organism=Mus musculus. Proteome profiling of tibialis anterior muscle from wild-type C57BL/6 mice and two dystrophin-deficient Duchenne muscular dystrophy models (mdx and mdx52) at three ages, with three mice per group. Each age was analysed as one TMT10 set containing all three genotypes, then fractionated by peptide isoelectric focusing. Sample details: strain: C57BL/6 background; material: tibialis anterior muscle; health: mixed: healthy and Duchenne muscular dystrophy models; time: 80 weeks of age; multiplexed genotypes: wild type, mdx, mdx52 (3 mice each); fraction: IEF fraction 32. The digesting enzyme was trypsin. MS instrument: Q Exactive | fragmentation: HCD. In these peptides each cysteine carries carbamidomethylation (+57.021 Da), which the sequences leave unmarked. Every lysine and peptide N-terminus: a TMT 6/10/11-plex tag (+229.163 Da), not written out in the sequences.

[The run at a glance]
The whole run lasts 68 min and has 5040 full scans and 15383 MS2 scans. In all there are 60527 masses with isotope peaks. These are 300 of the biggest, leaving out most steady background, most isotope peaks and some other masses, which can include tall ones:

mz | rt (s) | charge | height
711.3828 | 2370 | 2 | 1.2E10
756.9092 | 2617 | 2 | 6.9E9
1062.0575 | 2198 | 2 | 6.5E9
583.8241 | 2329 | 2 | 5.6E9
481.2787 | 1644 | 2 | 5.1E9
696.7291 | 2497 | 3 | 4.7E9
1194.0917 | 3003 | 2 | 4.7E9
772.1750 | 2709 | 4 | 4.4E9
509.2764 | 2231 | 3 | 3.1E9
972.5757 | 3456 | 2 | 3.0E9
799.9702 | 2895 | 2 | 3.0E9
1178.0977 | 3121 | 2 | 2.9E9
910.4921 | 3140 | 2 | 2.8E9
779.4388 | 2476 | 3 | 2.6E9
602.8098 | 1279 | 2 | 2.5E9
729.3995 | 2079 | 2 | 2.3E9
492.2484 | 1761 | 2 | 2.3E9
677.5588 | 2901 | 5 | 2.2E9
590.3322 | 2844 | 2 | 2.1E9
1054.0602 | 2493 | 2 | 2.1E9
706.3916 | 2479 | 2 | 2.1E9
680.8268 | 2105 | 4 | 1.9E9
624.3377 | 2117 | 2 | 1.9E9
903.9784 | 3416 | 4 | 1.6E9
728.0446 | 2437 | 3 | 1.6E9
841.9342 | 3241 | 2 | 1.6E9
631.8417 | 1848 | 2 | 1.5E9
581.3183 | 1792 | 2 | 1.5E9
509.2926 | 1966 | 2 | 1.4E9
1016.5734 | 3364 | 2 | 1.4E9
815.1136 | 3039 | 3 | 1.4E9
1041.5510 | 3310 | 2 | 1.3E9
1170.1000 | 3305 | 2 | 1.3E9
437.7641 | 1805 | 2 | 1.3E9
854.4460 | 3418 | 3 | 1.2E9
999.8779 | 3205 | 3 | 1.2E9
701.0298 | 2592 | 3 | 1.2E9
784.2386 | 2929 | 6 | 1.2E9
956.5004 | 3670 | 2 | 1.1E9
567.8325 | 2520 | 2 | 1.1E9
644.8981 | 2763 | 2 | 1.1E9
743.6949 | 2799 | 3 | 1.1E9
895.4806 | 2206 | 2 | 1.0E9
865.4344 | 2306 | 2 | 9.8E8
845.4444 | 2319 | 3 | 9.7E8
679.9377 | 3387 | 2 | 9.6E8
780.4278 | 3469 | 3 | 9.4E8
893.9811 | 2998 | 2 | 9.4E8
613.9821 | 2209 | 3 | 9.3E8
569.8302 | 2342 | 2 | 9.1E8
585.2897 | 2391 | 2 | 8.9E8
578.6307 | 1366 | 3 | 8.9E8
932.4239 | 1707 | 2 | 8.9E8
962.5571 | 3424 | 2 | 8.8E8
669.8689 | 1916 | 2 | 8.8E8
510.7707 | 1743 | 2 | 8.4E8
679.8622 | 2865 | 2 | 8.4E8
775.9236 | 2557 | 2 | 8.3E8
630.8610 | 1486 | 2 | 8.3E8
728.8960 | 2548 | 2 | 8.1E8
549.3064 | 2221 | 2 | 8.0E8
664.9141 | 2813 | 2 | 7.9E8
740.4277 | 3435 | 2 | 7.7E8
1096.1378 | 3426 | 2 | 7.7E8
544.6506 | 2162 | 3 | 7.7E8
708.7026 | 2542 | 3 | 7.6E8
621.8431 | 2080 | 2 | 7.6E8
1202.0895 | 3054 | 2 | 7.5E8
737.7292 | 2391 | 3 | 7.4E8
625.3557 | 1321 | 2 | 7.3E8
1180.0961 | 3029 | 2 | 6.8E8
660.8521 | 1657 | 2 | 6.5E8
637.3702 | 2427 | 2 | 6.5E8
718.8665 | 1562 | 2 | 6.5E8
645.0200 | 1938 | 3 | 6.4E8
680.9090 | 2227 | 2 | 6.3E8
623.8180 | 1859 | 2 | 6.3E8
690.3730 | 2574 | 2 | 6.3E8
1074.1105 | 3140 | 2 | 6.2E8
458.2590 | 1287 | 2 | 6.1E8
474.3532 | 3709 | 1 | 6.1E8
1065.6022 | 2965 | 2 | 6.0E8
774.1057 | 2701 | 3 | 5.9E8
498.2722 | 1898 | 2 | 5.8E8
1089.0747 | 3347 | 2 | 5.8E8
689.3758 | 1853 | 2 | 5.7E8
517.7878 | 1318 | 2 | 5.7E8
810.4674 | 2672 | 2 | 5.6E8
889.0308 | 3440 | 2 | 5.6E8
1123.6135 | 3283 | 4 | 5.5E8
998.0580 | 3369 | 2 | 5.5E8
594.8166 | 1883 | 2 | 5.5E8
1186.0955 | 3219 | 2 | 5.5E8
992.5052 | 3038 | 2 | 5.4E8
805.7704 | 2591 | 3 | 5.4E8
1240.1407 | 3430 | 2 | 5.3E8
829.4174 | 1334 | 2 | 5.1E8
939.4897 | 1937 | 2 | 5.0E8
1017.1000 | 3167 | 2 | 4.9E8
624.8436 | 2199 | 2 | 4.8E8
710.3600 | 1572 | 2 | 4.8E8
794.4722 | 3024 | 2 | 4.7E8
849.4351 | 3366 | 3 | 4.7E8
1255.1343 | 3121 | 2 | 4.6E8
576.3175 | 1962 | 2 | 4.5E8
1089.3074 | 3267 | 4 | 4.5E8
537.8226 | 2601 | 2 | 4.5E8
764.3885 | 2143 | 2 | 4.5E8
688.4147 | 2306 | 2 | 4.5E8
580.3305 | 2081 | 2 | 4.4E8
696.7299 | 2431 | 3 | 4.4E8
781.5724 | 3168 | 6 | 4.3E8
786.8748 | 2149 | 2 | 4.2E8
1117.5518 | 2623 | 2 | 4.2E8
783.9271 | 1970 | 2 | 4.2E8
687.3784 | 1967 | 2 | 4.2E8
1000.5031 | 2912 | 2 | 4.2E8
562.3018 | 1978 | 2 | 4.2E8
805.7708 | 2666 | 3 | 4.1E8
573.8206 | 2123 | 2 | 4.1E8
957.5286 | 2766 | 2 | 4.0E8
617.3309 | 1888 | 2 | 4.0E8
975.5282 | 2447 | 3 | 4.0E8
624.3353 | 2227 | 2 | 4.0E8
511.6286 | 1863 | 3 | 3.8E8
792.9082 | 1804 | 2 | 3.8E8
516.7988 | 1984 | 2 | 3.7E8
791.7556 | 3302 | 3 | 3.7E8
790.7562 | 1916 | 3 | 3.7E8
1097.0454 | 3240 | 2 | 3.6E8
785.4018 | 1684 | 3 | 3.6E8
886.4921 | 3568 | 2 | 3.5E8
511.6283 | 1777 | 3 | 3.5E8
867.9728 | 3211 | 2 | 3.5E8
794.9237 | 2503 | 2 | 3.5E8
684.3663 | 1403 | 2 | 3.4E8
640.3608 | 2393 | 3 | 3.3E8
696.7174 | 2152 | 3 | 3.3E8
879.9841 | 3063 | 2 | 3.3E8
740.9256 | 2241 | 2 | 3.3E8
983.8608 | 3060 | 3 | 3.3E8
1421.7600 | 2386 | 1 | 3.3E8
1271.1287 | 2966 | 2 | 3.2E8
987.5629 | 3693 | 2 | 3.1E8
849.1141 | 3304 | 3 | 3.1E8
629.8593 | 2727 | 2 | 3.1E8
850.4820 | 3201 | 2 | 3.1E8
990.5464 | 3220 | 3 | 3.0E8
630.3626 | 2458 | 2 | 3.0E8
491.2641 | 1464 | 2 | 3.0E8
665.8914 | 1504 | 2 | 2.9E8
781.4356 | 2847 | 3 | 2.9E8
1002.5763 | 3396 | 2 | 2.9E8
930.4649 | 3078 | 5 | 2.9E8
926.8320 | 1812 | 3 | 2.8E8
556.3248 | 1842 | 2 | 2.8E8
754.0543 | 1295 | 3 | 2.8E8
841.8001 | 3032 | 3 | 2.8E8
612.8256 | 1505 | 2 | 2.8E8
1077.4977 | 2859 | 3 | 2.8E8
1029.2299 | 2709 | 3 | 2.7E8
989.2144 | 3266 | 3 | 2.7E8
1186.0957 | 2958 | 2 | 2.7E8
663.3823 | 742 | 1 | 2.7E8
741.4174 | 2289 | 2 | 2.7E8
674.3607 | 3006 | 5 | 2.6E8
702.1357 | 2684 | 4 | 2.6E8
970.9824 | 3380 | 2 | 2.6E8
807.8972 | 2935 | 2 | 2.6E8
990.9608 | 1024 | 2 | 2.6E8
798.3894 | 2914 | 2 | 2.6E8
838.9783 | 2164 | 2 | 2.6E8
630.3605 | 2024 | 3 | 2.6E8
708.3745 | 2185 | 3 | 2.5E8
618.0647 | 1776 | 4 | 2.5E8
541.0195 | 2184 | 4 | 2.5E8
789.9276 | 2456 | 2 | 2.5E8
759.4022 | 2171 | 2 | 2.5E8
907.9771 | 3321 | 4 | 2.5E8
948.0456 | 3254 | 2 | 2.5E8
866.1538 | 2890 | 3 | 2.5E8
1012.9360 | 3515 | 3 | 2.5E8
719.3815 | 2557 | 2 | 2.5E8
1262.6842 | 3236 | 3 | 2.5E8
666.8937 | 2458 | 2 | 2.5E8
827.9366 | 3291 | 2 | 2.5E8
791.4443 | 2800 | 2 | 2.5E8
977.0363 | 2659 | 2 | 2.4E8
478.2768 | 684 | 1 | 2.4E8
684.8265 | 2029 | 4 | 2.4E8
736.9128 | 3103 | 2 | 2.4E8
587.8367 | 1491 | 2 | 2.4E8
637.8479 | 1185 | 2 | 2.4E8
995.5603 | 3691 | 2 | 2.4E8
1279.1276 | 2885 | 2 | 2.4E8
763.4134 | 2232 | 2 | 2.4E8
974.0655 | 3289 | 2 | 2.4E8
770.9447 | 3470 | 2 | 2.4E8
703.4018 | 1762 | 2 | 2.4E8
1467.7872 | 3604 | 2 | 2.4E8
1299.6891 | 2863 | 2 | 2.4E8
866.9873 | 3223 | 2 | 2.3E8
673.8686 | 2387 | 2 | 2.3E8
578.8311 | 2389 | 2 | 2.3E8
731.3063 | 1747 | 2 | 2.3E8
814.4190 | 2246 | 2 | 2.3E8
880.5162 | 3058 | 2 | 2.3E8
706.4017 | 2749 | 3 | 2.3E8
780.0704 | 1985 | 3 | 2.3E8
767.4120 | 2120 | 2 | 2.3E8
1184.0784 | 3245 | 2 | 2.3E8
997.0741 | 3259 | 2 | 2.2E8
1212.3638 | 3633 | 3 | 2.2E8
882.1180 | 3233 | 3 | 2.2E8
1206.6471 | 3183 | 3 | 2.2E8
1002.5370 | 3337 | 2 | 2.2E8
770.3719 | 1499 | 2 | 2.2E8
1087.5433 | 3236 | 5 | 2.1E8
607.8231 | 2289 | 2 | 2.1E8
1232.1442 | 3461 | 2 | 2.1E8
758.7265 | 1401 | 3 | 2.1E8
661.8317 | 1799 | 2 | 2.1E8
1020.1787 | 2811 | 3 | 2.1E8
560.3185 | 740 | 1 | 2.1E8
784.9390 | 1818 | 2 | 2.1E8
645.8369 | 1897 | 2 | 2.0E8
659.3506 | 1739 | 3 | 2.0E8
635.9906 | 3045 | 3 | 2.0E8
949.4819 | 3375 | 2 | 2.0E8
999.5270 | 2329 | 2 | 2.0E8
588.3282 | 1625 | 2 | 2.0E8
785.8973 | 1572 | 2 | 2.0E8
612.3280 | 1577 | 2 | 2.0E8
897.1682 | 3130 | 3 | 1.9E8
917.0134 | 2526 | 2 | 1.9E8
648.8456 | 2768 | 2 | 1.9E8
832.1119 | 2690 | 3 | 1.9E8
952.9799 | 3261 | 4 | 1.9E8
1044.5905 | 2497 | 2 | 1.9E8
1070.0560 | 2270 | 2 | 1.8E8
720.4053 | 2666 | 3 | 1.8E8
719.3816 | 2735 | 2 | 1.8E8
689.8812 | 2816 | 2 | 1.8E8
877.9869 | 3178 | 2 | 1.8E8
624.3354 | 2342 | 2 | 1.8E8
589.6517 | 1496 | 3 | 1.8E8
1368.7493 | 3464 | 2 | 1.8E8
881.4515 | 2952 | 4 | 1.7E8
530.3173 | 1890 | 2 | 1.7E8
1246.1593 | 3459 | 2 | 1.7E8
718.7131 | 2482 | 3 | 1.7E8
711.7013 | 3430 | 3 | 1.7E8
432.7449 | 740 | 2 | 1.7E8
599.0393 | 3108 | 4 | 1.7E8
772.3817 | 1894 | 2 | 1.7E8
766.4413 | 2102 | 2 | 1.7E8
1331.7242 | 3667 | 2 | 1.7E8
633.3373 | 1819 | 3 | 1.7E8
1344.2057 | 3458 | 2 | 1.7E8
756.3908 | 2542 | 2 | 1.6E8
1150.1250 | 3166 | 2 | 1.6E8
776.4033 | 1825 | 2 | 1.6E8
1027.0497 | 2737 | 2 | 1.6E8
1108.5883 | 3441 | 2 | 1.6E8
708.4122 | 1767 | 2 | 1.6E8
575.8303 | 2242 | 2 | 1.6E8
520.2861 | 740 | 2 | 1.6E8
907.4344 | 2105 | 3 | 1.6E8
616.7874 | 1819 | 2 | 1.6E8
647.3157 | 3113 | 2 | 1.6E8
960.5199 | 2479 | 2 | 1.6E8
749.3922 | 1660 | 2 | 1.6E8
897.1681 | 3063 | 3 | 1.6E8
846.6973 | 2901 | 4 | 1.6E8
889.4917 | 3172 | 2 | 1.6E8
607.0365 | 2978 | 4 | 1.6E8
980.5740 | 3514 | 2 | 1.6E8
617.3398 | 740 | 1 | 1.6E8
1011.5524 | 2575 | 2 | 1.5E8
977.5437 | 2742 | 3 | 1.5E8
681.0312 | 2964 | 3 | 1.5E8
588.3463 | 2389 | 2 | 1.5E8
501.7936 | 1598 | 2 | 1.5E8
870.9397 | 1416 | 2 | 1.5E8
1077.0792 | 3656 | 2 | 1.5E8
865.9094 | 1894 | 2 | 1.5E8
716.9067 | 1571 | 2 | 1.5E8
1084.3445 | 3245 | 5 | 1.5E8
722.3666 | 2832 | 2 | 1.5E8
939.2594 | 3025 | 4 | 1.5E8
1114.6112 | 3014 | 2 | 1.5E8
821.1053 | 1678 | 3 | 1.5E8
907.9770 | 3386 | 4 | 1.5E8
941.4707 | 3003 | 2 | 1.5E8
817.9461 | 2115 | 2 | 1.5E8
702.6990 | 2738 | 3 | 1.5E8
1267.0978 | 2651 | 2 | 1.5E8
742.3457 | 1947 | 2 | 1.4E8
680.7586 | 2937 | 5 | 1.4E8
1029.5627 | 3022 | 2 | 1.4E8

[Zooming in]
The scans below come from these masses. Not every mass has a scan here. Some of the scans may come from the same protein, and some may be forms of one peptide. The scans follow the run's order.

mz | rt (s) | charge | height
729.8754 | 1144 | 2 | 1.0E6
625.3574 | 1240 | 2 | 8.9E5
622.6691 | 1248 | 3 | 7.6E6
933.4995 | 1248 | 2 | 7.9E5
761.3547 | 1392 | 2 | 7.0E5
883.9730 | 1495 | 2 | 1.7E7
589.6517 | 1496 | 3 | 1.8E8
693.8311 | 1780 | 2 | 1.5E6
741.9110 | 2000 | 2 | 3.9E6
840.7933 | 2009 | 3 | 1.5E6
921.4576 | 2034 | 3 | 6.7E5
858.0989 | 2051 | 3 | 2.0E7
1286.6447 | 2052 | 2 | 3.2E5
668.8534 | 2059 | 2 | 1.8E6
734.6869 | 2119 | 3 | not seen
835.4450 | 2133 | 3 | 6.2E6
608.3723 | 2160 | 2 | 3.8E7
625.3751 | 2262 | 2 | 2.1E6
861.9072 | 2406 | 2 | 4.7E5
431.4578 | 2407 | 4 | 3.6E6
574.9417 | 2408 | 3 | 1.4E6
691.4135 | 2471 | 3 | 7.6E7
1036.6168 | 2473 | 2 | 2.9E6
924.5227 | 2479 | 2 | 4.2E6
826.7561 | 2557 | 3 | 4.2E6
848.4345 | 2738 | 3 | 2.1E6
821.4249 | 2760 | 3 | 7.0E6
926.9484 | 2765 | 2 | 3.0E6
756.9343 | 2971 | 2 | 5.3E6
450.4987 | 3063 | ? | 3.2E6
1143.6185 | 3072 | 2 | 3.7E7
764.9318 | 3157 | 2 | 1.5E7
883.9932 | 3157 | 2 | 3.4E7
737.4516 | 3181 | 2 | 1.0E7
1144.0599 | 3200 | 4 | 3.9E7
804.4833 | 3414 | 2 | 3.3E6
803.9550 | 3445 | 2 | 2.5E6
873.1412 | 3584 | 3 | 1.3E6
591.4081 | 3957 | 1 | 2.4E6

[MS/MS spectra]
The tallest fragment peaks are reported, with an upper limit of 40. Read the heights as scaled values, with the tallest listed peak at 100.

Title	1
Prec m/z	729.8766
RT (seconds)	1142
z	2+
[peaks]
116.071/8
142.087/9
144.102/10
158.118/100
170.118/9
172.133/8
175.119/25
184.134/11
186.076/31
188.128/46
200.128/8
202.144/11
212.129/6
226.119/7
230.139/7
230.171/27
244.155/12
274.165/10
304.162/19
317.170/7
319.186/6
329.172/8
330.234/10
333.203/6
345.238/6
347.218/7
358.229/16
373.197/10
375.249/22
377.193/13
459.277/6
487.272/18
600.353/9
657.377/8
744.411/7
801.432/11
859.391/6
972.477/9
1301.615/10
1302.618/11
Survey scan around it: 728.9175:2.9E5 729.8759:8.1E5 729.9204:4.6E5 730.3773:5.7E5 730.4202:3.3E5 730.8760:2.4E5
Putative peptide: QELGSGPQEER (prob. 99%)
Source protein: Rab-interacting lysosomal protein (Rilp, Q5ND29)
Fragment assignments: 175.12: y1, 230.17: tag ion, 304.16: y2, 330.23: a1, 358.23: b1, 459.28: a2, 487.27: b2, 600.35: b3, 657.38: b4, 744.41: b5, 801.43: b6, 859.39: y8, 972.48: y9

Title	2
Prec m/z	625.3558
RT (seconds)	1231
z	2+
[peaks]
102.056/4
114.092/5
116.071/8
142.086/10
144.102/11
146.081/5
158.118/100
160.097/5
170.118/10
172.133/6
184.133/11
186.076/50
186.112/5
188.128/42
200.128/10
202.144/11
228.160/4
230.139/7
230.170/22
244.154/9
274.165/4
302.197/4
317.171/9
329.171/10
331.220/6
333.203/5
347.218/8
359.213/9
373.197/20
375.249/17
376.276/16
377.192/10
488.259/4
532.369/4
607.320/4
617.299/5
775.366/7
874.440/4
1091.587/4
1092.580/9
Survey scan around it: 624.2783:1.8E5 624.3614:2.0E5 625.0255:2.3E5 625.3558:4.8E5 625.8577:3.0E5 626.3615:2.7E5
Putative peptide: EEETGVK (prob. 90%)
Source protein: Interferon-activable protein 204 (Ifi204, P0DOV2) (or a close relative)
Fragment assignments: 102.06: Imm-E, 230.17: tag ion, 331.22: a1, 359.21: b1, 376.28: y1, 488.26: b2, 532.37: y3, 617.30: b3, 775.37: b5, 874.44: b6

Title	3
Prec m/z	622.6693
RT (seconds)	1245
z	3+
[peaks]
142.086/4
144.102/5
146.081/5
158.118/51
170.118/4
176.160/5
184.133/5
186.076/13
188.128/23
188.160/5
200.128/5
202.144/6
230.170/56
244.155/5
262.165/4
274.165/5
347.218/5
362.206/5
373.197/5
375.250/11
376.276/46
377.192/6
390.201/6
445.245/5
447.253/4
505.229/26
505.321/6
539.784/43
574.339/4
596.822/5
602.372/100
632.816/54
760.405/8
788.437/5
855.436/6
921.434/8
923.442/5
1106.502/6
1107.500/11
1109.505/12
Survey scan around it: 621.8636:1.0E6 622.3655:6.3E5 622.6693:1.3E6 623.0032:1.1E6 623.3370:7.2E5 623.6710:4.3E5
Putative peptide: CDKTDADPEK (prob. 99%)
Source protein: Translation initiation factor IF-2, mitochondrial (Mtif2, Q91YJ5)
Fragment assignments: 230.17: tag ion, 244.16: y2-H2O++, 362.21: a1, 376.28: y1, 390.20: b1, 505.23: b2, 505.32: y2, 539.78: b5++, 574.34: int. DKT, 602.37: y3, 632.82: b7++, 788.44: y5

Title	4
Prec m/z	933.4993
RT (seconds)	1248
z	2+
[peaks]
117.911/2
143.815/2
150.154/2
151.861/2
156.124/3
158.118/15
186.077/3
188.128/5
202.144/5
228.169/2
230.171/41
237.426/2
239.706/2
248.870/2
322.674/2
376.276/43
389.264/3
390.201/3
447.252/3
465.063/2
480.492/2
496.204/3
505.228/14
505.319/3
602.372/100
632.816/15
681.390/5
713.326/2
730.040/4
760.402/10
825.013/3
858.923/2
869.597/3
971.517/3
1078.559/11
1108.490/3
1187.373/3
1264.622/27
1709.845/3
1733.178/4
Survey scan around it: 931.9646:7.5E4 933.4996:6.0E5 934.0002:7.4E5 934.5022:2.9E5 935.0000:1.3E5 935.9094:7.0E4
The same neutral mass as scan 3, at another charge and at about the same time. The peaks in common include that scan's b1, b2, b7++, y1, y2 and y3.
Putative peptide: CDKTDADPEK (prob. 98%)
Source protein: Translation initiation factor IF-2, mitochondrial (Mtif2, Q91YJ5)
Fragment assignments: 230.17: tag ion, 376.28: y1, 390.20: b1, 505.23: b2, 505.32: y2, 602.37: y3, 632.82: b7++, 681.39: y8++, 1078.56: b5, 1264.62: b7

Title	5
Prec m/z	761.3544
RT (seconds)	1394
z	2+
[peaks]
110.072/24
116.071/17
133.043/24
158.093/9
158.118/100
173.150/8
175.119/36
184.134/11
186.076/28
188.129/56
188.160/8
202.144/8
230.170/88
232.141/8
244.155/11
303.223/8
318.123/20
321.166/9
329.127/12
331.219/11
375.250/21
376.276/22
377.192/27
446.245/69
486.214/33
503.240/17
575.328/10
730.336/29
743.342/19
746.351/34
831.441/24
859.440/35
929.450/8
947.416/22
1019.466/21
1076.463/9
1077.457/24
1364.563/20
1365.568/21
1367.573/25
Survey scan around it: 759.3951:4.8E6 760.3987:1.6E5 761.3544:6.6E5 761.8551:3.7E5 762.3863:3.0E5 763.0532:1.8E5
Putative peptide: TDENGLCPACR (prob. 99%)
Source protein: CCR4-NOT transcription complex subunit 4 (Cnot4, Q8BT14)
Fragment assignments: 133.04: Imm-C(cam), 158.09: y1-NH3, 175.12: y1, 230.17: tag ion, 303.22: a1, 318.12: y2-NH3, 329.13: int. CPA, 331.22: b1, 446.25: b2, 486.21: y4-NH3, 503.24: y4, 746.35: b5, 831.44: a6, 859.44: b6, 947.42: y8, 1019.47: b7, 1076.46: y9

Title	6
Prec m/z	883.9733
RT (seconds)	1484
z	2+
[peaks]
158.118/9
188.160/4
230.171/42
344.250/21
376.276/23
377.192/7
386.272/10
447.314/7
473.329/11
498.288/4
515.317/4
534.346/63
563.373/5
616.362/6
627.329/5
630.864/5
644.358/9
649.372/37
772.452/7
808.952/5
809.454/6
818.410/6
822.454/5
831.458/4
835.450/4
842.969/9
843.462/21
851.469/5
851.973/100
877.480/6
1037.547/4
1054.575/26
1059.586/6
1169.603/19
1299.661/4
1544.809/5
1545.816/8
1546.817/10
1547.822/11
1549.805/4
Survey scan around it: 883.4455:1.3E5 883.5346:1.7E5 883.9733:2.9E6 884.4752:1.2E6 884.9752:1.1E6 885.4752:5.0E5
Putative peptide: REEM(ox)VLDDSAK (prob. 99%)
Source protein: Sarcoplasmic/endoplasmic reticulum calcium ATPase 1 (Atp2a1, Q8R429)
Fragment assignments: 230.17: tag ion, 376.28: y1, 386.27: b1, 447.31: y2, 498.29: b2-NH3, 515.32: b2, 534.35: y3, 616.36: a3, 627.33: b3-NH3, 644.36: b3, 649.37: y4, 851.97: parent-CH4SO++, 877.48: y6, 1054.58: b7-CH4SO, 1059.59: y8-CH4SO, 1169.60: b8-CH4SO

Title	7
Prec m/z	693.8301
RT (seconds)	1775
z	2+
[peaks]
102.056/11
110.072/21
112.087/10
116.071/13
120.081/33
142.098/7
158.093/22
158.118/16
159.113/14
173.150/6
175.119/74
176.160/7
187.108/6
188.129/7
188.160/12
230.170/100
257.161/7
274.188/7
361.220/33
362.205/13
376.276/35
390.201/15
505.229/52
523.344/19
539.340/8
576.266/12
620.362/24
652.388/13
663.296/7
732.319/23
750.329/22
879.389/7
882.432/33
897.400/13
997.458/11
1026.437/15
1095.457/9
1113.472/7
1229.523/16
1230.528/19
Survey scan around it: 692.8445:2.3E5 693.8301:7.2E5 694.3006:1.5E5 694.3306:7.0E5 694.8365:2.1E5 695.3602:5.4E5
Putative peptide: CDASSFESVR (prob. 99%)
Source protein: RING finger and SPRY domain-containing protein 1 (Rspry1, Q8BVR6)
Fragment assignments: 102.06: Imm-E, 112.09: Imm-R-NH3, 120.08: Imm-F, 158.09: y1-NH3, 159.11: int. SV-CO, 175.12: y1, 187.11: int. SV, 230.17: tag ion, 257.16: y2-NH3, 274.19: y2, 361.22: y3, 362.21: a1, 390.20: b1, 505.23: b2, 576.27: b3, 663.30: b4, 732.32: b5-H2O, 750.33: b5, 879.39: b6-H2O, 882.43: y8, 897.40: b6, 997.46: y9, 1026.44: b7, 1095.46: b8-H2O, 1113.47: b8

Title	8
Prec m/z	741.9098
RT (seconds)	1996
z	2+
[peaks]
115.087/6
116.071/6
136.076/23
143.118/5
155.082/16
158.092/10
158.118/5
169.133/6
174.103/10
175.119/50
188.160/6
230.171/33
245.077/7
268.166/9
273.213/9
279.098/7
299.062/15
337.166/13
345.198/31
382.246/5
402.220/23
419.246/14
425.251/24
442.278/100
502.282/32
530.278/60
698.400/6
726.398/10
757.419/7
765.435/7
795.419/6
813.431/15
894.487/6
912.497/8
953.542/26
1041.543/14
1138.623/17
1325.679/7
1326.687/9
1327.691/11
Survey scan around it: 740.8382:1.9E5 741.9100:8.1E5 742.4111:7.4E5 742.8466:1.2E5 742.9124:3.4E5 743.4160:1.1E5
Putative peptide: DGQPVSVEPGLR (prob. 99%)
Source protein: Hemicentin-2 (Hmcn2, A2AJ76)
Fragment assignments: 155.08: int. PG, 158.09: y1-NH3, 175.12: y1, 230.17: tag ion, 268.17: int. PGL, 345.20: b1, 402.22: b2, 425.25: y4-NH3, 442.28: y4, 502.28: a3, 530.28: b3, 698.40: a5, 726.40: b5, 757.42: y7, 795.42: b6-H2O, 813.43: b6, 894.49: b7-H2O, 912.50: b7, 953.54: y9, 1041.54: b8, 1138.62: y11

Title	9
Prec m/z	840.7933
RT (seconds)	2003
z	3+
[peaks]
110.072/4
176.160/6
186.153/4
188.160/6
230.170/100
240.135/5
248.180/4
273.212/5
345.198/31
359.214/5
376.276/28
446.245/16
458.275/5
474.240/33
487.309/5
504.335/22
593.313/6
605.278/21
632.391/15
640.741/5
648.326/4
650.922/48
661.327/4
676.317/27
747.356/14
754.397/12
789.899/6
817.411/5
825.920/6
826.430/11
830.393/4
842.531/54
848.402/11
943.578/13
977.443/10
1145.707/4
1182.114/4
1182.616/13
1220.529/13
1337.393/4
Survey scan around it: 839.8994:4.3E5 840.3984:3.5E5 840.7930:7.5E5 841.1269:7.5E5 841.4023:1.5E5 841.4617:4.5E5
Putative peptide: DQ(deam)MAATEQDKTPLQQK (prob. 99%)
Source protein: Sarcoplasmic/endoplasmic reticulum calcium ATPase 1 (Atp2a1, Q8R429)
Fragment assignments: 230.17: tag ion, 345.20: b1, 376.28: y1, 446.25: a2, 474.24: b2, 487.31: y2-NH3, 504.34: y2, 605.28: b3, 632.39: y3, 648.33: a4, 650.92: y7++, 676.32: b4, 747.36: b5, 830.39: b6-H2O, 842.53: y5, 848.40: b6, 943.58: y6, 977.44: b7, 1220.53: b9

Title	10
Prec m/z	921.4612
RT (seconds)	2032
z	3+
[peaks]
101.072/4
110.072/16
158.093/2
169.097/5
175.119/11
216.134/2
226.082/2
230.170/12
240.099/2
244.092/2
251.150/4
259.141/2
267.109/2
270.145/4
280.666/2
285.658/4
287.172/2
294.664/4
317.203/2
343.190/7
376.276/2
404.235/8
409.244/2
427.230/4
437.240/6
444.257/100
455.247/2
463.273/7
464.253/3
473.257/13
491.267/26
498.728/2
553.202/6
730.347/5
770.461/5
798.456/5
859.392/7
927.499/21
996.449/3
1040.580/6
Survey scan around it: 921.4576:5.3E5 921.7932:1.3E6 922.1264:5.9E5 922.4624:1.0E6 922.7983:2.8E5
Putative peptide: SSSPPIEIQQNGDALHENGDPATR (prob. 90%)
Source protein: NEDD4-like E3 ubiquitin-protein ligase WWP1 (Wwp1, Q8BZZ3)
Fragment assignments: 101.07: Imm-Q, 110.07: Imm-H, 158.09: y1-NH3, 169.10: int. PA, 175.12: y1, 226.08: int. EN-H2O, 230.17: tag ion, 244.09: int. EN, 251.15: int. LH, 259.14: y2-NH3, 267.11: int. HE, 270.15: int. PAT, 317.20: b1, 404.24: b2, 427.23: y4-NH3, 437.24: int. PPIE, 444.26: y4, 463.27: a3, 473.26: b3-H2O, 491.27: b3, 498.73: y9++, 730.35: y7, 770.46: a6, 798.46: b6, 859.39: y8, 927.50: b7, 996.45: y9, 1040.58: b8

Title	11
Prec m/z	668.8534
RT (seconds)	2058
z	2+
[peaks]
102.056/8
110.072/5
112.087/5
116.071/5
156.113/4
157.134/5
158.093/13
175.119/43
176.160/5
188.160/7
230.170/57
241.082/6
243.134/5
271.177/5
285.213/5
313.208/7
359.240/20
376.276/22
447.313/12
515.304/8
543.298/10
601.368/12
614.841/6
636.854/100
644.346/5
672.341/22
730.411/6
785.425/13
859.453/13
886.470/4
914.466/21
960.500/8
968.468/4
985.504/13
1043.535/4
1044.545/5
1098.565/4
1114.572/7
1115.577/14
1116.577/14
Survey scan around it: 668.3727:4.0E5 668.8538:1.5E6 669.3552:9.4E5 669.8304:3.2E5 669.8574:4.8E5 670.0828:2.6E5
Putative peptide: M(ox)TEELEALR (prob. 99%)
Source protein: Serine/threonine-protein kinase MRCK alpha (Cdc42bpa, Q3UU96)
Fragment assignments: 102.06: Imm-E, 112.09: Imm-R-NH3, 158.09: y1-NH3, 175.12: y1, 230.17: tag ion, 271.18: y2-NH3, 359.24: y3, 543.30: b3-CH4SO, 601.37: y5, 636.85: parent-CH4SO++, 672.34: b4-CH4SO, 730.41: y6, 785.43: b5-CH4SO, 859.45: y7, 914.47: b6-CH4SO, 960.50: y8, 985.50: b7-CH4SO

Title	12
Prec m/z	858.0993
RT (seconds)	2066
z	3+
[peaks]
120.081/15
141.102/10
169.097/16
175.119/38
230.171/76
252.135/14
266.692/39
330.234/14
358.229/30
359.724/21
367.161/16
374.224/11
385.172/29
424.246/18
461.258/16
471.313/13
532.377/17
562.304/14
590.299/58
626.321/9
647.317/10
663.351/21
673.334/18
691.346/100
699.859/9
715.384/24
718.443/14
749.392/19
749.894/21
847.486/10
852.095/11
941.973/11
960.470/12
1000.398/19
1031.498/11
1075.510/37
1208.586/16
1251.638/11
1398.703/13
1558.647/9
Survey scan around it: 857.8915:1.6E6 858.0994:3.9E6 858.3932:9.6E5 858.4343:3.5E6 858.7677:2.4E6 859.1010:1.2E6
Putative peptide: GSSETPATDVFSSTEEGEKR (prob. 99%)
Source protein: 26S proteasome non-ATPase regulatory subunit 12 (Psmd12, Q9D8W5)
Fragment assignments: 120.08: Imm-F, 141.10: int. PA-CO, 169.10: int. PA, 175.12: y1, 230.17: tag ion, 266.69: y2++, 359.72: y4++, 374.22: b2, 385.17: int. PATD, 424.25: y5++, 461.26: b3, 532.38: y2, 562.30: a4, 590.30: b4, 626.32: y9++, 663.35: a5, 673.33: b5-H2O, 691.35: b5, 699.86: y10++, 718.44: y4, 749.39: y11++, 749.89: y11++ iso1, 847.49: y5, 852.10: parent-H2O+++, 1075.51: b9, 1251.64: y9, 1398.70: y10

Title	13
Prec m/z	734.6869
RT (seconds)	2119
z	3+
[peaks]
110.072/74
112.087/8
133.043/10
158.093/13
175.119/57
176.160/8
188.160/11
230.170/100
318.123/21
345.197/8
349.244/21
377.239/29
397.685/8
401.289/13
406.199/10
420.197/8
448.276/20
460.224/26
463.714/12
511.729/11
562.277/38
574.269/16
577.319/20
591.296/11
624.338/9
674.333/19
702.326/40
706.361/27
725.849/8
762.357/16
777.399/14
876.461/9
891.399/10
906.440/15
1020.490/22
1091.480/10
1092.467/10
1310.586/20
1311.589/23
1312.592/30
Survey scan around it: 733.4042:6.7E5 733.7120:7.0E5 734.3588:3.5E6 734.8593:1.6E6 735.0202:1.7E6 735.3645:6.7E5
Putative peptide: DDNQHSNASQSLCDIIR (prob. 99%)
Source protein: Serine/threonine-protein phosphatase 6 regulatory subunit 1 (Ppp6r1, Q7TSI3)
Fragment assignments: 110.07: Imm-H, 112.09: Imm-R-NH3, 133.04: Imm-C(cam), 158.09: y1-NH3, 175.12: y1, 230.17: tag ion, 345.20: b1, 401.29: y3, 420.20: b5++, 460.22: b2, 463.71: b6++, 511.73: b7-H2O++, 574.27: b3, 674.33: a4, 702.33: b4, 876.46: y7
Probably co-isolated: FAEEAEGGLCR/2 at m/z 734.36, with 448.28: b2, 562.28: y5, 577.32: b3, 706.36: b4, 762.36: y7, 777.40: b5, 891.40: y8, 906.44: b6, 1020.49: b8, 1091.48: y10

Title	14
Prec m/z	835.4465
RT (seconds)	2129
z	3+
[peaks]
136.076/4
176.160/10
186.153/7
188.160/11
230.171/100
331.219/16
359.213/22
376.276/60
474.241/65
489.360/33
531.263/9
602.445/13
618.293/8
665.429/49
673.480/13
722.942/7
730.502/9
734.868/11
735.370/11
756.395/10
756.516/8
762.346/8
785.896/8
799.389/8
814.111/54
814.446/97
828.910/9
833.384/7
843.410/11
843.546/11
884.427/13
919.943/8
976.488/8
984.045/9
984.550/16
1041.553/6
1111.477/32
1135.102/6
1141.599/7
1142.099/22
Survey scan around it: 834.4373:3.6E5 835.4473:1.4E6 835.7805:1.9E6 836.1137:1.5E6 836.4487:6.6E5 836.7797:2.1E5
Putative peptide: EDGSGSAYDKESM(ox)AIIK (prob. 99%)
Source protein: Ras-related GTP-binding protein C (Rragc, Q99K70)
Fragment assignments: 136.08: Imm-Y, 230.17: tag ion, 331.22: a1, 359.21: b1, 376.28: y1, 474.24: b2, 489.36: y2, 531.26: b3, 602.45: y3, 618.29: b4, 673.48: y4, 734.87: b10++, 735.37: b10++ iso1, 756.52: y5-CH4SO, 762.35: b6, 799.39: b11++, 814.11: parent-CH4SO+++, 814.45: parent-CH4SO+++ iso1, 833.38: b7, 843.55: y6-CH4SO, 1111.48: b9

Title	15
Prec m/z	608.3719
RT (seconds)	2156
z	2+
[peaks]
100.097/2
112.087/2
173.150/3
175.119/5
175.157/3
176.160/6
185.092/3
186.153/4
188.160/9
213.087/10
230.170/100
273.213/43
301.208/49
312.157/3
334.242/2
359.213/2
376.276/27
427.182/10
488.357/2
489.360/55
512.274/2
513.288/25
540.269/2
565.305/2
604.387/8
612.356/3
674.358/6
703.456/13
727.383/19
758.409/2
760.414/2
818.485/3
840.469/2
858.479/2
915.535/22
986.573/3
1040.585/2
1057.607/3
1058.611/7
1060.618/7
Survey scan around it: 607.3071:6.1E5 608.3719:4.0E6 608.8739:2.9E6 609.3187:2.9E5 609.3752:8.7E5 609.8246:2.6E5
Putative peptide: APDVDIK (prob. 99%)
Source protein: AHNAK nucleoprotein (Ahnak, E9Q616)
Fragment assignments: 185.09: int. PD-CO, 213.09: int. PD, 230.17: tag ion, 273.21: a1, 301.21: b1, 312.16: int. PDV, 376.28: y1, 427.18: int. PDVD, 489.36: y2, 513.29: b3, 540.27: int. PDVDI, 604.39: y3, 612.36: b4, 703.46: y4, 727.38: b5, 818.49: y5, 840.47: b6, 915.54: y6

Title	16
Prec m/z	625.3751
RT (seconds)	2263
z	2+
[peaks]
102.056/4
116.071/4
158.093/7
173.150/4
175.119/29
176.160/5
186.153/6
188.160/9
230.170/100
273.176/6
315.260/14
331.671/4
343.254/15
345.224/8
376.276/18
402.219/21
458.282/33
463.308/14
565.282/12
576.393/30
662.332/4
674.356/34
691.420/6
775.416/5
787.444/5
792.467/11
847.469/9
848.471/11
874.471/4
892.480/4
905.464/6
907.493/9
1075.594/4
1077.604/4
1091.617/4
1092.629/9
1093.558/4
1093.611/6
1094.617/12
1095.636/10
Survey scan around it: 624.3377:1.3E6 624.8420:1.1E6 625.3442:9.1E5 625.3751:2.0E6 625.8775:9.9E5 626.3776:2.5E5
Putative peptide: IDTDLSK (prob. 99%)
Source protein: Succinate dehydrogenase [ubiquinone] iron-sulfur subunit, mitochondrial (Sdhb, Q9CQA3)
Fragment assignments: 230.17: tag ion, 315.26: a1, 343.25: b1, 376.28: y1, 458.28: b2, 463.31: y2, 576.39: y3, 674.36: b4, 691.42: y4, 787.44: b5, 792.47: y5, 874.47: b6, 907.49: y6

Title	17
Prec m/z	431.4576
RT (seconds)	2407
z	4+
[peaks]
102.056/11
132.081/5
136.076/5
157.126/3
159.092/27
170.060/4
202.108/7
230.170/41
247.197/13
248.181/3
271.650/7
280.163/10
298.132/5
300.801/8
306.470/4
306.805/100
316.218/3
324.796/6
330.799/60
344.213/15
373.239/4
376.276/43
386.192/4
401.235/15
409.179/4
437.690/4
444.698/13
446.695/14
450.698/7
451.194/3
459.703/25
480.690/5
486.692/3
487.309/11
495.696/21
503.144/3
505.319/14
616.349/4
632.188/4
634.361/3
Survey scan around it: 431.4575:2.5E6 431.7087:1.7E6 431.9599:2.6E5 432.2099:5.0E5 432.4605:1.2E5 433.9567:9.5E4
Putative peptide: NGWSYDVEEK + a calcium ion in place of two protons (+37.947 Da) (site open) (prob. 90%)
Source protein: NADH dehydrogenase [ubiquinone] iron-sulfur protein 4, mitochondrial (Ndufs4, Q9CXZ1)
Fragment assignments: 102.06: Imm-E, 136.08: Imm-Y, 159.09: Imm-W, 230.17: tag ion, 316.22: a1, 344.21: b1, 373.24: a2, 376.28: y1, 401.24: b2, 487.31: y2-H2O, 503.14: int. SYD(ca)V, 505.32: y2, 616.35: y3-H2O, 634.36: y3

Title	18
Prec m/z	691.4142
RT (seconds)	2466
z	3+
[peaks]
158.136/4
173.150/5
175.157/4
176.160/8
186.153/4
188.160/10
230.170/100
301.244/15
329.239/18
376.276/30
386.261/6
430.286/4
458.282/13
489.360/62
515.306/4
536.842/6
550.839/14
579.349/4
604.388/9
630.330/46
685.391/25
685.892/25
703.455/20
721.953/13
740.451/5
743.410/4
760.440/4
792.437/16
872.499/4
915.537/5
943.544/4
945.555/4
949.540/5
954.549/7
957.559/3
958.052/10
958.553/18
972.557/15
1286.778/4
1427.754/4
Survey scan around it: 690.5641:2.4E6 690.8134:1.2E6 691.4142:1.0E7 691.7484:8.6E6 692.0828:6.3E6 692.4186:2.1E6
Putative peptide: VEGDLKGPDVDIK (prob. 99%)
Source protein: AHNAK nucleoprotein (Ahnak, E9Q616)
Fragment assignments: 230.17: tag ion, 301.24: a1, 329.24: b1, 376.28: y1, 430.29: a2, 458.28: b2, 489.36: y2, 515.31: b3, 550.84: b6++, 579.35: b7++, 604.39: y3, 630.33: b4, 685.39: b9++, 685.89: b9++ iso1, 703.46: y4, 721.95: y9++, 743.41: b5, 792.44: b11++, 872.50: y12++, 915.54: y6, 954.55: y7-H2O, 972.56: y7

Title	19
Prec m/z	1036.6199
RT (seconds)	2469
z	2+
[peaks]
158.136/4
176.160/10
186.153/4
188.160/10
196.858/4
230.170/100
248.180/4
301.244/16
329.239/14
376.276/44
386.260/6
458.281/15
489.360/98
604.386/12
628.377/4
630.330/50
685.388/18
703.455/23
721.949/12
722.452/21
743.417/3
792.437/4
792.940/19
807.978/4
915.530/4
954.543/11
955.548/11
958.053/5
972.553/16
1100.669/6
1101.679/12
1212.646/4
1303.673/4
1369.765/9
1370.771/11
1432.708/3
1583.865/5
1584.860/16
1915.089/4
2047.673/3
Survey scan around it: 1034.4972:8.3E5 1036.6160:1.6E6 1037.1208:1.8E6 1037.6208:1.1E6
The same neutral mass as scan 18, in a different charge state and at about the same time. Recurring here: that scan's b11++, y1, y2, y3, y4, y6, y7 and y9++.
Putative peptide: VEGDLKGPDVDIK (prob. 99%)
Source protein: AHNAK nucleoprotein (Ahnak, E9Q616)
Fragment assignments: 230.17: tag ion, 301.24: a1, 329.24: b1, 376.28: y1, 458.28: b2, 489.36: y2, 604.39: y3, 630.33: b4, 685.39: b9++, 703.46: y4, 721.95: y9++, 743.42: b5, 792.44: b11++, 807.98: y11++, 915.53: y6, 954.54: y7-H2O, 955.55: y7-H2O iso1, 972.55: y7, 1100.67: b6, 1369.77: b9, 1370.77: b9 iso1, 1583.87: b11

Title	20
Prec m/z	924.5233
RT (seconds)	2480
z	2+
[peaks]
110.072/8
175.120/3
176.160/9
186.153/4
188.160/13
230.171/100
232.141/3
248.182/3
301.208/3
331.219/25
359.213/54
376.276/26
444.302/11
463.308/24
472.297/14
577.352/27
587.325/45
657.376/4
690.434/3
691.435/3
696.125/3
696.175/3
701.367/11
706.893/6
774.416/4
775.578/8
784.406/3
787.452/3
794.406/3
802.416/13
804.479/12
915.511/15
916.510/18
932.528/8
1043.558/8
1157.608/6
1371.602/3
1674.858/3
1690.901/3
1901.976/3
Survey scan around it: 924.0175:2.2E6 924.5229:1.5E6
Putative peptide: EIDNTLQNINSK as its M+1 isotope (prob. 99%)
Source protein: Spectrin alpha chain, erythrocytic 1 (Spta1, P08032)
Fragment assignments: 230.17: tag ion, 331.22: a1, 359.21: b1, 376.28: y1, 444.30: a2, 463.31: y2, 472.30: b2, 577.35: y3, 587.33: b3, 690.43: y4, 691.44: y4 iso1, 701.37: b4, 774.42: a5, 784.41: b5-H2O, 787.45: y5-NH3, 802.42: b5, 804.48: y5, 1043.56: b7, 1157.61: b8

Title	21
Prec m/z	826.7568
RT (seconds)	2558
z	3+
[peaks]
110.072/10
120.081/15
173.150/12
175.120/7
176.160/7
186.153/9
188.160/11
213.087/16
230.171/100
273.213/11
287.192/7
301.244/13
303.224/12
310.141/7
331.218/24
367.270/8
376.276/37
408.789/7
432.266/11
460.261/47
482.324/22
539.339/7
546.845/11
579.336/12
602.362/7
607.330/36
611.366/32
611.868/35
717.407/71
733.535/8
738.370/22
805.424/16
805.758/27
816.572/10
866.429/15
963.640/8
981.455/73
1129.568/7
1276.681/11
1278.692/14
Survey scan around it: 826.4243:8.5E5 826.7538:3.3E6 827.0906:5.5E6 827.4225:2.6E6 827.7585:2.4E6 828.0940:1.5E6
Putative peptide: TEFMQDPDEEFM(ox)KK (prob. 80%) or TEFMQDP(ox)DEEFMKK (prob. 15%)
The site of the modification is ambiguous.
Source protein: PDZ and LIM domain protein 7 (Pdlim7, Q3TJD7)
Fragment assignments (first sequence): 120.08: Imm-F, 230.17: tag ion, 303.22: a1, 331.22: b1, 367.27: y2++, 376.28: y1, 432.27: a2, 460.26: b2, 579.34: a3, 607.33: b3, 733.54: y2, 738.37: b4, 805.42: parent-CH4SO+++, 805.76: parent-CH4SO+++ iso1, 816.57: y3-CH4SO, 866.43: b5, 963.64: y4-CH4SO, 981.46: b6

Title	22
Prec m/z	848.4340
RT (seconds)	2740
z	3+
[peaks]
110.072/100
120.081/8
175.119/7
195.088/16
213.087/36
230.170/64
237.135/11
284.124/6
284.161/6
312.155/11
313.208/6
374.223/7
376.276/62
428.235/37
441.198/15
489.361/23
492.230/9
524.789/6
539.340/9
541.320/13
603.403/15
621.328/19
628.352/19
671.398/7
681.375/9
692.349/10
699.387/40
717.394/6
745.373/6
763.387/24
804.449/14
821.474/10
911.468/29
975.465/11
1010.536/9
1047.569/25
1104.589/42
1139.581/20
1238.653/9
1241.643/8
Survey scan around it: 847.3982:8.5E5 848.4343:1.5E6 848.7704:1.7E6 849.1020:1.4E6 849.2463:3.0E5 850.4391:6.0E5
Putative peptide: M(ox)DISAPDVEVHGPEW(diox)NLK (prob. 90%)
Source protein: AHNAK nucleoprotein (Ahnak, E9Q616)
Fragment assignments: 110.07: Imm-H, 195.09: int. HG, 213.09: int. PD, 230.17: tag ion, 237.14: int. VH, 284.12: int. APD, 312.16: int. PDV, 376.28: y1, 428.24: b2-CH4SO, 441.20: int. PDVE, 489.36: y2, 492.23: b2, 541.32: b3-CH4SO, 603.40: y3, 621.33: y8++, 628.35: b4-CH4SO, 692.35: b4, 699.39: b5-CH4SO, 745.37: b5-H2O, 763.39: b5, 804.45: y4-NH3, 821.47: y4, 911.47: b7-CH4SO, 975.47: b7, 1010.54: b8-CH4SO, 1047.57: y6, 1104.59: y7, 1139.58: b9-CH4SO, 1238.65: b10-CH4SO, 1241.64: y8

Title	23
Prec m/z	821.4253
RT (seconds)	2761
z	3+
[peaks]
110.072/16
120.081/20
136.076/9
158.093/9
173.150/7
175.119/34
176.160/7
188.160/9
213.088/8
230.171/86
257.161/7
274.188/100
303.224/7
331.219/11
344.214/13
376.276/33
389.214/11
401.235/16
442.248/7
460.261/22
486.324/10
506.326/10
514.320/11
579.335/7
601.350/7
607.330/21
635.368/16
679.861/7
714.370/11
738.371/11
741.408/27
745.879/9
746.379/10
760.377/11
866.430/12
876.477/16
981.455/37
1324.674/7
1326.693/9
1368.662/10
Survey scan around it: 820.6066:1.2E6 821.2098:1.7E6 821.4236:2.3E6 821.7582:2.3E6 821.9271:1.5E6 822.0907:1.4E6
Putative peptide: TEFMQDPDEEFMKK (prob. 99%)
Source protein: PDZ and LIM domain protein 7 (Pdlim7, Q3TJD7)
Fragment assignments: 120.08: Imm-F, 230.17: tag ion, 303.22: a1, 331.22: b1, 376.28: y1, 442.25: b2-H2O, 460.26: b2, 506.33: y4++, 579.34: a3, 607.33: b3, 635.37: y6++, 738.37: b4, 741.41: y8++, 866.43: b5, 981.46: b6

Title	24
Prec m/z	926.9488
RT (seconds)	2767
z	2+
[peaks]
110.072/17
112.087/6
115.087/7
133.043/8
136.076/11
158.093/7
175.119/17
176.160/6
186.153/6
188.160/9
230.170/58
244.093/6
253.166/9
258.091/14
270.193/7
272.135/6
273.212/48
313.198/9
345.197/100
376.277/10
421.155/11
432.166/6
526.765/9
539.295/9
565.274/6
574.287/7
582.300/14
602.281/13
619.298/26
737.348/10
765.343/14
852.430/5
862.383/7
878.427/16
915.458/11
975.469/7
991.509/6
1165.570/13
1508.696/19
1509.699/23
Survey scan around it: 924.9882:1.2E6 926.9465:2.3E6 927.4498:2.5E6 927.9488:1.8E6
Putative peptide: DPCYLINEGICNR (prob. 99%)
Source protein: Isoform 3 of TSC22 domain family protein 3 (Tsc22d3, Q9Z2S7-3) (or a close relative)
Fragment assignments: 112.09: Imm-R-NH3, 133.04: Imm-C(cam), 136.08: Imm-Y, 158.09: y1-NH3, 175.12: y1, 230.17: tag ion, 244.09: int. NE, 258.09: int. PC, 272.14: y2-NH3, 345.20: b1, 421.16: int. PCY, 432.17: y3-NH3, 574.29: a3, 602.28: b3, 619.30: y5, 737.35: a4, 765.34: b4, 862.38: y7, 878.43: b5, 975.47: y8, 991.51: b6, 1508.70: y12, 1509.70: y12 iso1

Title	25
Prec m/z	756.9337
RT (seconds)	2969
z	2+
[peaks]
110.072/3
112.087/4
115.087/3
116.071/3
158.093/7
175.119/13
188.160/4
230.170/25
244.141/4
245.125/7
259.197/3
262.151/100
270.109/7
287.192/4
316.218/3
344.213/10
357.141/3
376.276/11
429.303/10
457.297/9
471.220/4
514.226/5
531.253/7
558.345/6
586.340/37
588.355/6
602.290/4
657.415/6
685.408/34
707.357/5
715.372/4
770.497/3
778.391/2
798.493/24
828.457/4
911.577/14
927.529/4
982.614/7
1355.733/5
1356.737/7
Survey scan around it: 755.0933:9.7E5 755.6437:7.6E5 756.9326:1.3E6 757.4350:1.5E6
Putative peptide: GGLEVILAPGDSR (prob. 99%)
Source protein: Hemicentin-2 (Hmcn2, A2AJ76)
Fragment assignments: 112.09: Imm-R-NH3, 158.09: y1-NH3, 175.12: y1, 230.17: tag ion, 244.14: y2-H2O, 245.13: y2-NH3, 259.20: a1, 262.15: y2, 270.11: int. PGD, 287.19: b1, 316.22: a2, 344.21: b2, 357.14: int. PGDS, 429.30: a3, 457.30: b3, 514.23: y5-NH3, 531.25: y5, 558.35: a4, 586.34: b4, 602.29: y6, 657.42: a5, 685.41: b5, 715.37: y7, 770.50: a6, 798.49: b6, 828.46: y8, 911.58: b7, 927.53: y9, 982.61: b8

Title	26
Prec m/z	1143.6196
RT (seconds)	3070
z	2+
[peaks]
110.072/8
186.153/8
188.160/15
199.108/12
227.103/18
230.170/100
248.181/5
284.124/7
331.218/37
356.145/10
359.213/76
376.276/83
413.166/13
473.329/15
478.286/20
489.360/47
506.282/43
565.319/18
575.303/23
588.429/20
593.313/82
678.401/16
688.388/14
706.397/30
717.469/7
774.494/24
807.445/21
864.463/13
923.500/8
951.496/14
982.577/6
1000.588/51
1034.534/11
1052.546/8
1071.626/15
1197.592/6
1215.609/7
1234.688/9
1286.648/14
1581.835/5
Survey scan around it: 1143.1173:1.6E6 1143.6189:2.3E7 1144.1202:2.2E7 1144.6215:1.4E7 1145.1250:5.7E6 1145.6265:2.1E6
Putative peptide: EFSITGSTYAPEGEVLK (prob. 99%)
Source protein: Sarcoplasmic/endoplasmic reticulum calcium ATPase 1 (Atp2a1, Q8R429)
Fragment assignments: 199.11: int. PE-CO, 227.10: int. PE, 230.17: tag ion, 284.12: int. PEG, 331.22: a1, 359.21: b1, 376.28: y1, 413.17: int. PEGE, 478.29: a2, 489.36: y2, 506.28: b2, 565.32: a3, 575.30: b3-H2O, 588.43: y3, 593.31: b3, 678.40: a4, 688.39: b4-H2O, 706.40: b4, 717.47: y4, 774.49: y5, 807.45: b5, 864.46: b6, 923.50: a7, 951.50: b7, 982.58: y7-H2O, 1000.59: y7, 1034.53: b8-H2O, 1052.55: b8, 1071.63: y8, 1197.59: b9-H2O, 1215.61: b9, 1234.69: y9, 1286.65: b10

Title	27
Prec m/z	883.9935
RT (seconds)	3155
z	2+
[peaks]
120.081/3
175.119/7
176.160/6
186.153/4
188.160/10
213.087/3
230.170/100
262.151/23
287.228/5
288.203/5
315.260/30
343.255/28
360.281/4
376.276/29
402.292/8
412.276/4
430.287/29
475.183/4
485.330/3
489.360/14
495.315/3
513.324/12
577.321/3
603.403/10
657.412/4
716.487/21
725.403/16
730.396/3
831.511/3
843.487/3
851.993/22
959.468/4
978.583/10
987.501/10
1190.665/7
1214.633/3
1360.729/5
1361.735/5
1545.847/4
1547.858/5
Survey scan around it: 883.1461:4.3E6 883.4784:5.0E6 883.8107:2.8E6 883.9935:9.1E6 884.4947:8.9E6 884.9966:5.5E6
Putative peptide: ISM(ox)PDFDLNLK (prob. 99%)
Source protein: AHNAK nucleoprotein (Ahnak, E9Q616)
Fragment assignments: 120.08: Imm-F, 213.09: int. PD, 230.17: tag ion, 315.26: a1, 343.26: b1, 376.28: y1, 402.29: a2, 412.28: b2-H2O, 430.29: b2, 475.18: int. PDFD, 489.36: y2, 513.32: b3-CH4SO, 577.32: b3, 603.40: y3, 716.49: y4, 725.40: b5-CH4SO, 831.51: y5, 851.99: parent-CH4SO++, 978.58: y6, 987.50: b7-CH4SO, 1190.67: y8, 1214.63: b9-CH4SO, 1360.73: y10-CH4SO, 1361.74: y10-CH4SO iso1

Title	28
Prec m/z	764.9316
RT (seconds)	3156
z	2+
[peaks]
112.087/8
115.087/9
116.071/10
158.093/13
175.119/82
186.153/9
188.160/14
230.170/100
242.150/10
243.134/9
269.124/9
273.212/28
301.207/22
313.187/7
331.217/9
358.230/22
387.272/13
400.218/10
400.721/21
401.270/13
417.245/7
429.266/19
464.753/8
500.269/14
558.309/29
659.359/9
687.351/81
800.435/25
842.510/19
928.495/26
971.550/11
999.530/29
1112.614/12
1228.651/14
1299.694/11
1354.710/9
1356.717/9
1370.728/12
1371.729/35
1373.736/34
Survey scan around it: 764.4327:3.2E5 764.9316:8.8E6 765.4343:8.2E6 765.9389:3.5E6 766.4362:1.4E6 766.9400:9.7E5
Putative peptide: AGAEELQALLER (prob. 99%)
Source protein: E3 ubiquitin-protein ligase UBR3 (Ubr3, Q5U430)
Fragment assignments: 112.09: Imm-R-NH3, 158.09: y1-NH3, 175.12: y1, 230.17: tag ion, 242.15: int. LQ, 243.13: int. EL, 273.21: a1, 301.21: b1, 313.19: int. LQA, 358.23: b2, 400.22: y3-NH3, 401.27: a3, 417.25: y3, 429.27: b3, 558.31: b4, 659.36: a5, 687.35: b5, 800.44: b6, 842.51: y7, 928.50: b7, 971.55: y8, 999.53: b8, 1112.61: b9, 1228.65: y11

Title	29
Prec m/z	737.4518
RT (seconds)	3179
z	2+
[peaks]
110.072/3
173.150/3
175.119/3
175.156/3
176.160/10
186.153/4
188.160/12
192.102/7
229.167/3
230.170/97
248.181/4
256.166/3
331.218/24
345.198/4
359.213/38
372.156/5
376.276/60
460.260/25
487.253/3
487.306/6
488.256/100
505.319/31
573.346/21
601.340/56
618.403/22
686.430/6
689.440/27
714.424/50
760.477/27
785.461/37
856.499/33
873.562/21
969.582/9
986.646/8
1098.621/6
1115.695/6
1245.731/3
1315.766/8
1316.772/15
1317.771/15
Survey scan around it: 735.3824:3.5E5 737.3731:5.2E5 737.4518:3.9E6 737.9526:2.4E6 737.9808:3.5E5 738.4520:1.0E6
Putative peptide: EEILAALEK (prob. 99%)
Source protein: Prosaposin (Psap, Q61207)
Fragment assignments: 230.17: tag ion, 256.17: int. LAA, 331.22: a1, 359.21: b1, 376.28: y1, 460.26: a2, 487.31: y2-H2O, 488.26: b2, 505.32: y2, 573.35: a3, 601.34: b3, 618.40: y3, 686.43: a4, 689.44: y4, 714.42: b4, 760.48: y5, 785.46: b5, 856.50: b6, 873.56: y6, 969.58: b7, 986.65: y7, 1098.62: b8, 1115.70: y8

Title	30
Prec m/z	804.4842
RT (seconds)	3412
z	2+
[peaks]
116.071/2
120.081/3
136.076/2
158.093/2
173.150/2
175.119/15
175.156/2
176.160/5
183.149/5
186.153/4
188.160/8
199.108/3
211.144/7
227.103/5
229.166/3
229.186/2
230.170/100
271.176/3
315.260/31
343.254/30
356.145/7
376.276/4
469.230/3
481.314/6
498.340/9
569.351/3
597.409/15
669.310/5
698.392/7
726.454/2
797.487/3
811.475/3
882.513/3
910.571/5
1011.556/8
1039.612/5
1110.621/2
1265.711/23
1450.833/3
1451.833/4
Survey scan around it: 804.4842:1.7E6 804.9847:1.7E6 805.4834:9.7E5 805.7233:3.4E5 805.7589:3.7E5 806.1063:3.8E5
Putative peptide: LPEELAEVPLIR (prob. 99%)
Source protein: DISP complex protein LRCH3 (Lrch3, Q8BVU0)
Fragment assignments: 158.09: y1-NH3, 175.12: y1, 183.15: int. PL-CO, 199.11: int. PE-CO, 211.14: int. PL, 227.10: int. PE, 230.17: tag ion, 271.18: y2-NH3, 315.26: a1, 343.25: b1, 356.15: int. PEE, 469.23: int. PEEL, 481.31: y4-NH3, 498.34: y4, 569.35: b3, 597.41: y5, 669.31: int. PEELAE, 698.39: b4, 726.45: y6, 797.49: y7, 811.48: b5, 882.51: b6, 910.57: y8, 1011.56: b7, 1039.61: y9, 1110.62: b8, 1265.71: y11

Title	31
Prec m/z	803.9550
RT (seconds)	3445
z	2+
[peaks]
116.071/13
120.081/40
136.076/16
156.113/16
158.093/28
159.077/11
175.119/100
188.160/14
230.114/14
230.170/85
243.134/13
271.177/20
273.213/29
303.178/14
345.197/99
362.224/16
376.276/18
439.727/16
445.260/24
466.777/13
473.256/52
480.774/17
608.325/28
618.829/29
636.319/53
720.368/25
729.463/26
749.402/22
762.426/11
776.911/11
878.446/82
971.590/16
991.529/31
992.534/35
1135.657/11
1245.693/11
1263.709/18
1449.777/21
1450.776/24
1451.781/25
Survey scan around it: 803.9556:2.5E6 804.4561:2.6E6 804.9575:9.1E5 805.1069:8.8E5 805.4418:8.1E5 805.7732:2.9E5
Putative peptide: DQYLELVSAALR (prob. 99%)
Source protein: Nitric oxide-associated protein 1 (Noa1, Q9JJG9)
Fragment assignments: 136.08: Imm-Y, 158.09: y1-NH3, 159.08: int. SA, 175.12: y1, 230.11: int. SAA, 230.17: tag ion, 243.13: int. LE, 271.18: y2-NH3, 345.20: b1, 445.26: a2, 473.26: b2, 608.33: a3, 636.32: b3, 729.46: y7, 749.40: b4, 878.45: b5, 971.59: y9, 991.53: b6, 992.53: b6 iso1, 1245.69: y11-NH3

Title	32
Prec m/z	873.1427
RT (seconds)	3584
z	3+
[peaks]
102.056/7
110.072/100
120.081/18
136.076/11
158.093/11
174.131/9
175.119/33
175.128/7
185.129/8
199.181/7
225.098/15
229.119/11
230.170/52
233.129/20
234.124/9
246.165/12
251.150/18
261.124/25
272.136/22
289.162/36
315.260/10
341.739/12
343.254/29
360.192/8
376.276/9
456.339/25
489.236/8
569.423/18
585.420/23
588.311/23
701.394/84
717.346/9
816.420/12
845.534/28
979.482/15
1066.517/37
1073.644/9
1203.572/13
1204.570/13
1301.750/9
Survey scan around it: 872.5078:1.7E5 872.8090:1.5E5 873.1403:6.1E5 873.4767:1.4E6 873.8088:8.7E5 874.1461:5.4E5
Putative peptide: LILP(ox)YVELDLHSYDLGIENR (prob. 75%)
Source protein: Isocitrate dehydrogenase [NADP] cytoplasmic (Idh1, O88844), if the peptide is right
Fragment assignments: 102.06: Imm-E, 110.07: Imm-H, 136.08: Imm-Y, 158.09: y1-NH3, 175.12: y1, 225.10: int. HS, 229.12: int. VE, 230.17: tag ion, 251.15: int. LH, 272.14: y2-NH3, 289.16: y2, 315.26: a1, 343.25: b1, 456.34: b2, 569.42: b3, 588.31: y5, 701.39: y6, 816.42: y7, 845.53: b5, 979.48: y8, 1066.52: y9, 1073.64: b7, 1203.57: y10, 1204.57: y10 iso1, 1301.75: b9

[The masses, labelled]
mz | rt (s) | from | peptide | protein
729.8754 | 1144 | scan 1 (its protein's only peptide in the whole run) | QELGSGPQEER | Rilp (rests on one peptide)
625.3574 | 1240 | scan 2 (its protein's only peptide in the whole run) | EEETGVK | Ifi204 (or a close relative) (rests on one peptide)
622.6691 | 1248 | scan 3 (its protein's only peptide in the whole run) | CDKTDADPEK | Mtif2 (rests on one peptide)
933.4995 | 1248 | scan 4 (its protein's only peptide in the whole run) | CDKTDADPEK | Mtif2 (rests on one peptide)
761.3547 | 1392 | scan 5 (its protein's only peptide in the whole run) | TDENGLCPACR | Cnot4 (rests on one peptide)
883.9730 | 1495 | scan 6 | REEM(ox)VLDDSAK | Atp2a1
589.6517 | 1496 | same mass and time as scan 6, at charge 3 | REEM(ox)VLDDSAK | Atp2a1
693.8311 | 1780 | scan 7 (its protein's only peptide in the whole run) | CDASSFESVR | Rspry1 (rests on one peptide)
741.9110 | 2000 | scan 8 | DGQPVSVEPGLR | Hmcn2
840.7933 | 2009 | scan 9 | DQ(deam)MAATEQDKTPLQQK | Atp2a1
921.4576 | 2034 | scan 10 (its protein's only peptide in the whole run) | SSSPPIEIQQNGDALHENGDPATR | Wwp1 (rests on one peptide)
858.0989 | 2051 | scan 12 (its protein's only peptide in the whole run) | GSSETPATDVFSSTEEGEKR | Psmd12 (rests on one peptide)
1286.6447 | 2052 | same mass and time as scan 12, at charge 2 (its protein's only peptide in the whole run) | GSSETPATDVFSSTEEGEKR | Psmd12 (rests on one peptide)
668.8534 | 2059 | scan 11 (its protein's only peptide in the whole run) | M(ox)TEELEALR | Cdc42bpa (rests on one peptide)
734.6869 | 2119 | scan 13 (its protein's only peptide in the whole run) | DDNQHSNASQSLCDIIR | Ppp6r1 (rests on one peptide)
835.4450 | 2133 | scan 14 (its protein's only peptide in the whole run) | EDGSGSAYDKESM(ox)AIIK | Rragc (rests on one peptide)
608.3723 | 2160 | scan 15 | APDVDIK | Ahnak
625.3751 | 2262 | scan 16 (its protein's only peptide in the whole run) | IDTDLSK | Sdhb (rests on one peptide)
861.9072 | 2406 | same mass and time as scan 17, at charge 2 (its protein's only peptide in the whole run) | NGWSYDVEEK plus a calcium ion in place of two protons (+37.947 Da), site not determined | Ndufs4 (rests on one peptide)
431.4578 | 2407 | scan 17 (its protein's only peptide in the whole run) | NGWSYDVEEK and a calcium ion in place of two protons (+37.947 Da), position not fixed by the fragments | Ndufs4 (rests on one peptide)
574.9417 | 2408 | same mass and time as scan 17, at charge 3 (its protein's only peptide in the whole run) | NGWSYDVEEK with a calcium ion in place of two protons (+37.947 Da); the site is not settled | Ndufs4 (rests on one peptide)
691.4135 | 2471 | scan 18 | VEGDLKGPDVDIK | Ahnak
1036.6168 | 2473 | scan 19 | VEGDLKGPDVDIK | Ahnak
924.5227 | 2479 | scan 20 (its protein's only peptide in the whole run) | EIDNTLQNINSK as its M+1 isotope | Spta1 (rests on one peptide)
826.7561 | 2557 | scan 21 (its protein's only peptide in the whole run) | TEFMQDPDEEFM(ox)KK (site uncertain) | Pdlim7 (rests on one peptide)
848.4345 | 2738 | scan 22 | M(ox)DISAPDVEVHGPEW(diox)NLK | Ahnak
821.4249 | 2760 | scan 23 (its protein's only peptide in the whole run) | TEFMQDPDEEFMKK | Pdlim7 (rests on one peptide)
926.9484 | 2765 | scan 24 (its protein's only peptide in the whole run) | DPCYLINEGICNR | Tsc22d3 (or a close relative) (rests on one peptide)
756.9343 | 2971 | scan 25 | GGLEVILAPGDSR | Hmcn2
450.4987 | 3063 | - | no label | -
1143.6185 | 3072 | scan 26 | EFSITGSTYAPEGEVLK | Atp2a1
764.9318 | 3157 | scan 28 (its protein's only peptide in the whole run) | AGAEELQALLER | Ubr3 (rests on one peptide)
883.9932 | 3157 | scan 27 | ISM(ox)PDFDLNLK | Ahnak
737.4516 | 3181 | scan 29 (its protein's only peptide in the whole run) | EEILAALEK | Psap (rests on one peptide)
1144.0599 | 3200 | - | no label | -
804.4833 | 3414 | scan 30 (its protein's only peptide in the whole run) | LPEELAEVPLIR | Lrch3 (rests on one peptide)
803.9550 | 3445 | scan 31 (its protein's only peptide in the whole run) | DQYLELVSAALR | Noa1 (rests on one peptide)
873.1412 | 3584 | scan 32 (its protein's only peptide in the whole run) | LILP(ox)YVELDLHSYDLGIENR (uncertain) | Idh1, if the peptide is right (rests on one peptide)
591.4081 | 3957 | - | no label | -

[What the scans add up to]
- Scans 6, 9 and 26: 3 peptides of Sarcoplasmic/endoplasmic reticulum calcium ATPase 1 (Atp2a1, Q8R429). These scans cover residues 237-252, 381-397 and 573-583 of its 994 residues.
- Scans 8 and 25: 2 peptides of Hemicentin-2 (Hmcn2, A2AJ76). These scans cover residues 735-747 and 2329-2340 of its 5100 residues.
- Scans 15, 18, 19, 22 and 27: 4 peptides of AHNAK nucleoprotein (Ahnak, E9Q616). These scans cover residues 616-633, 1097-1103, 2716-2728 and 4237-4247 of its 5656 residues.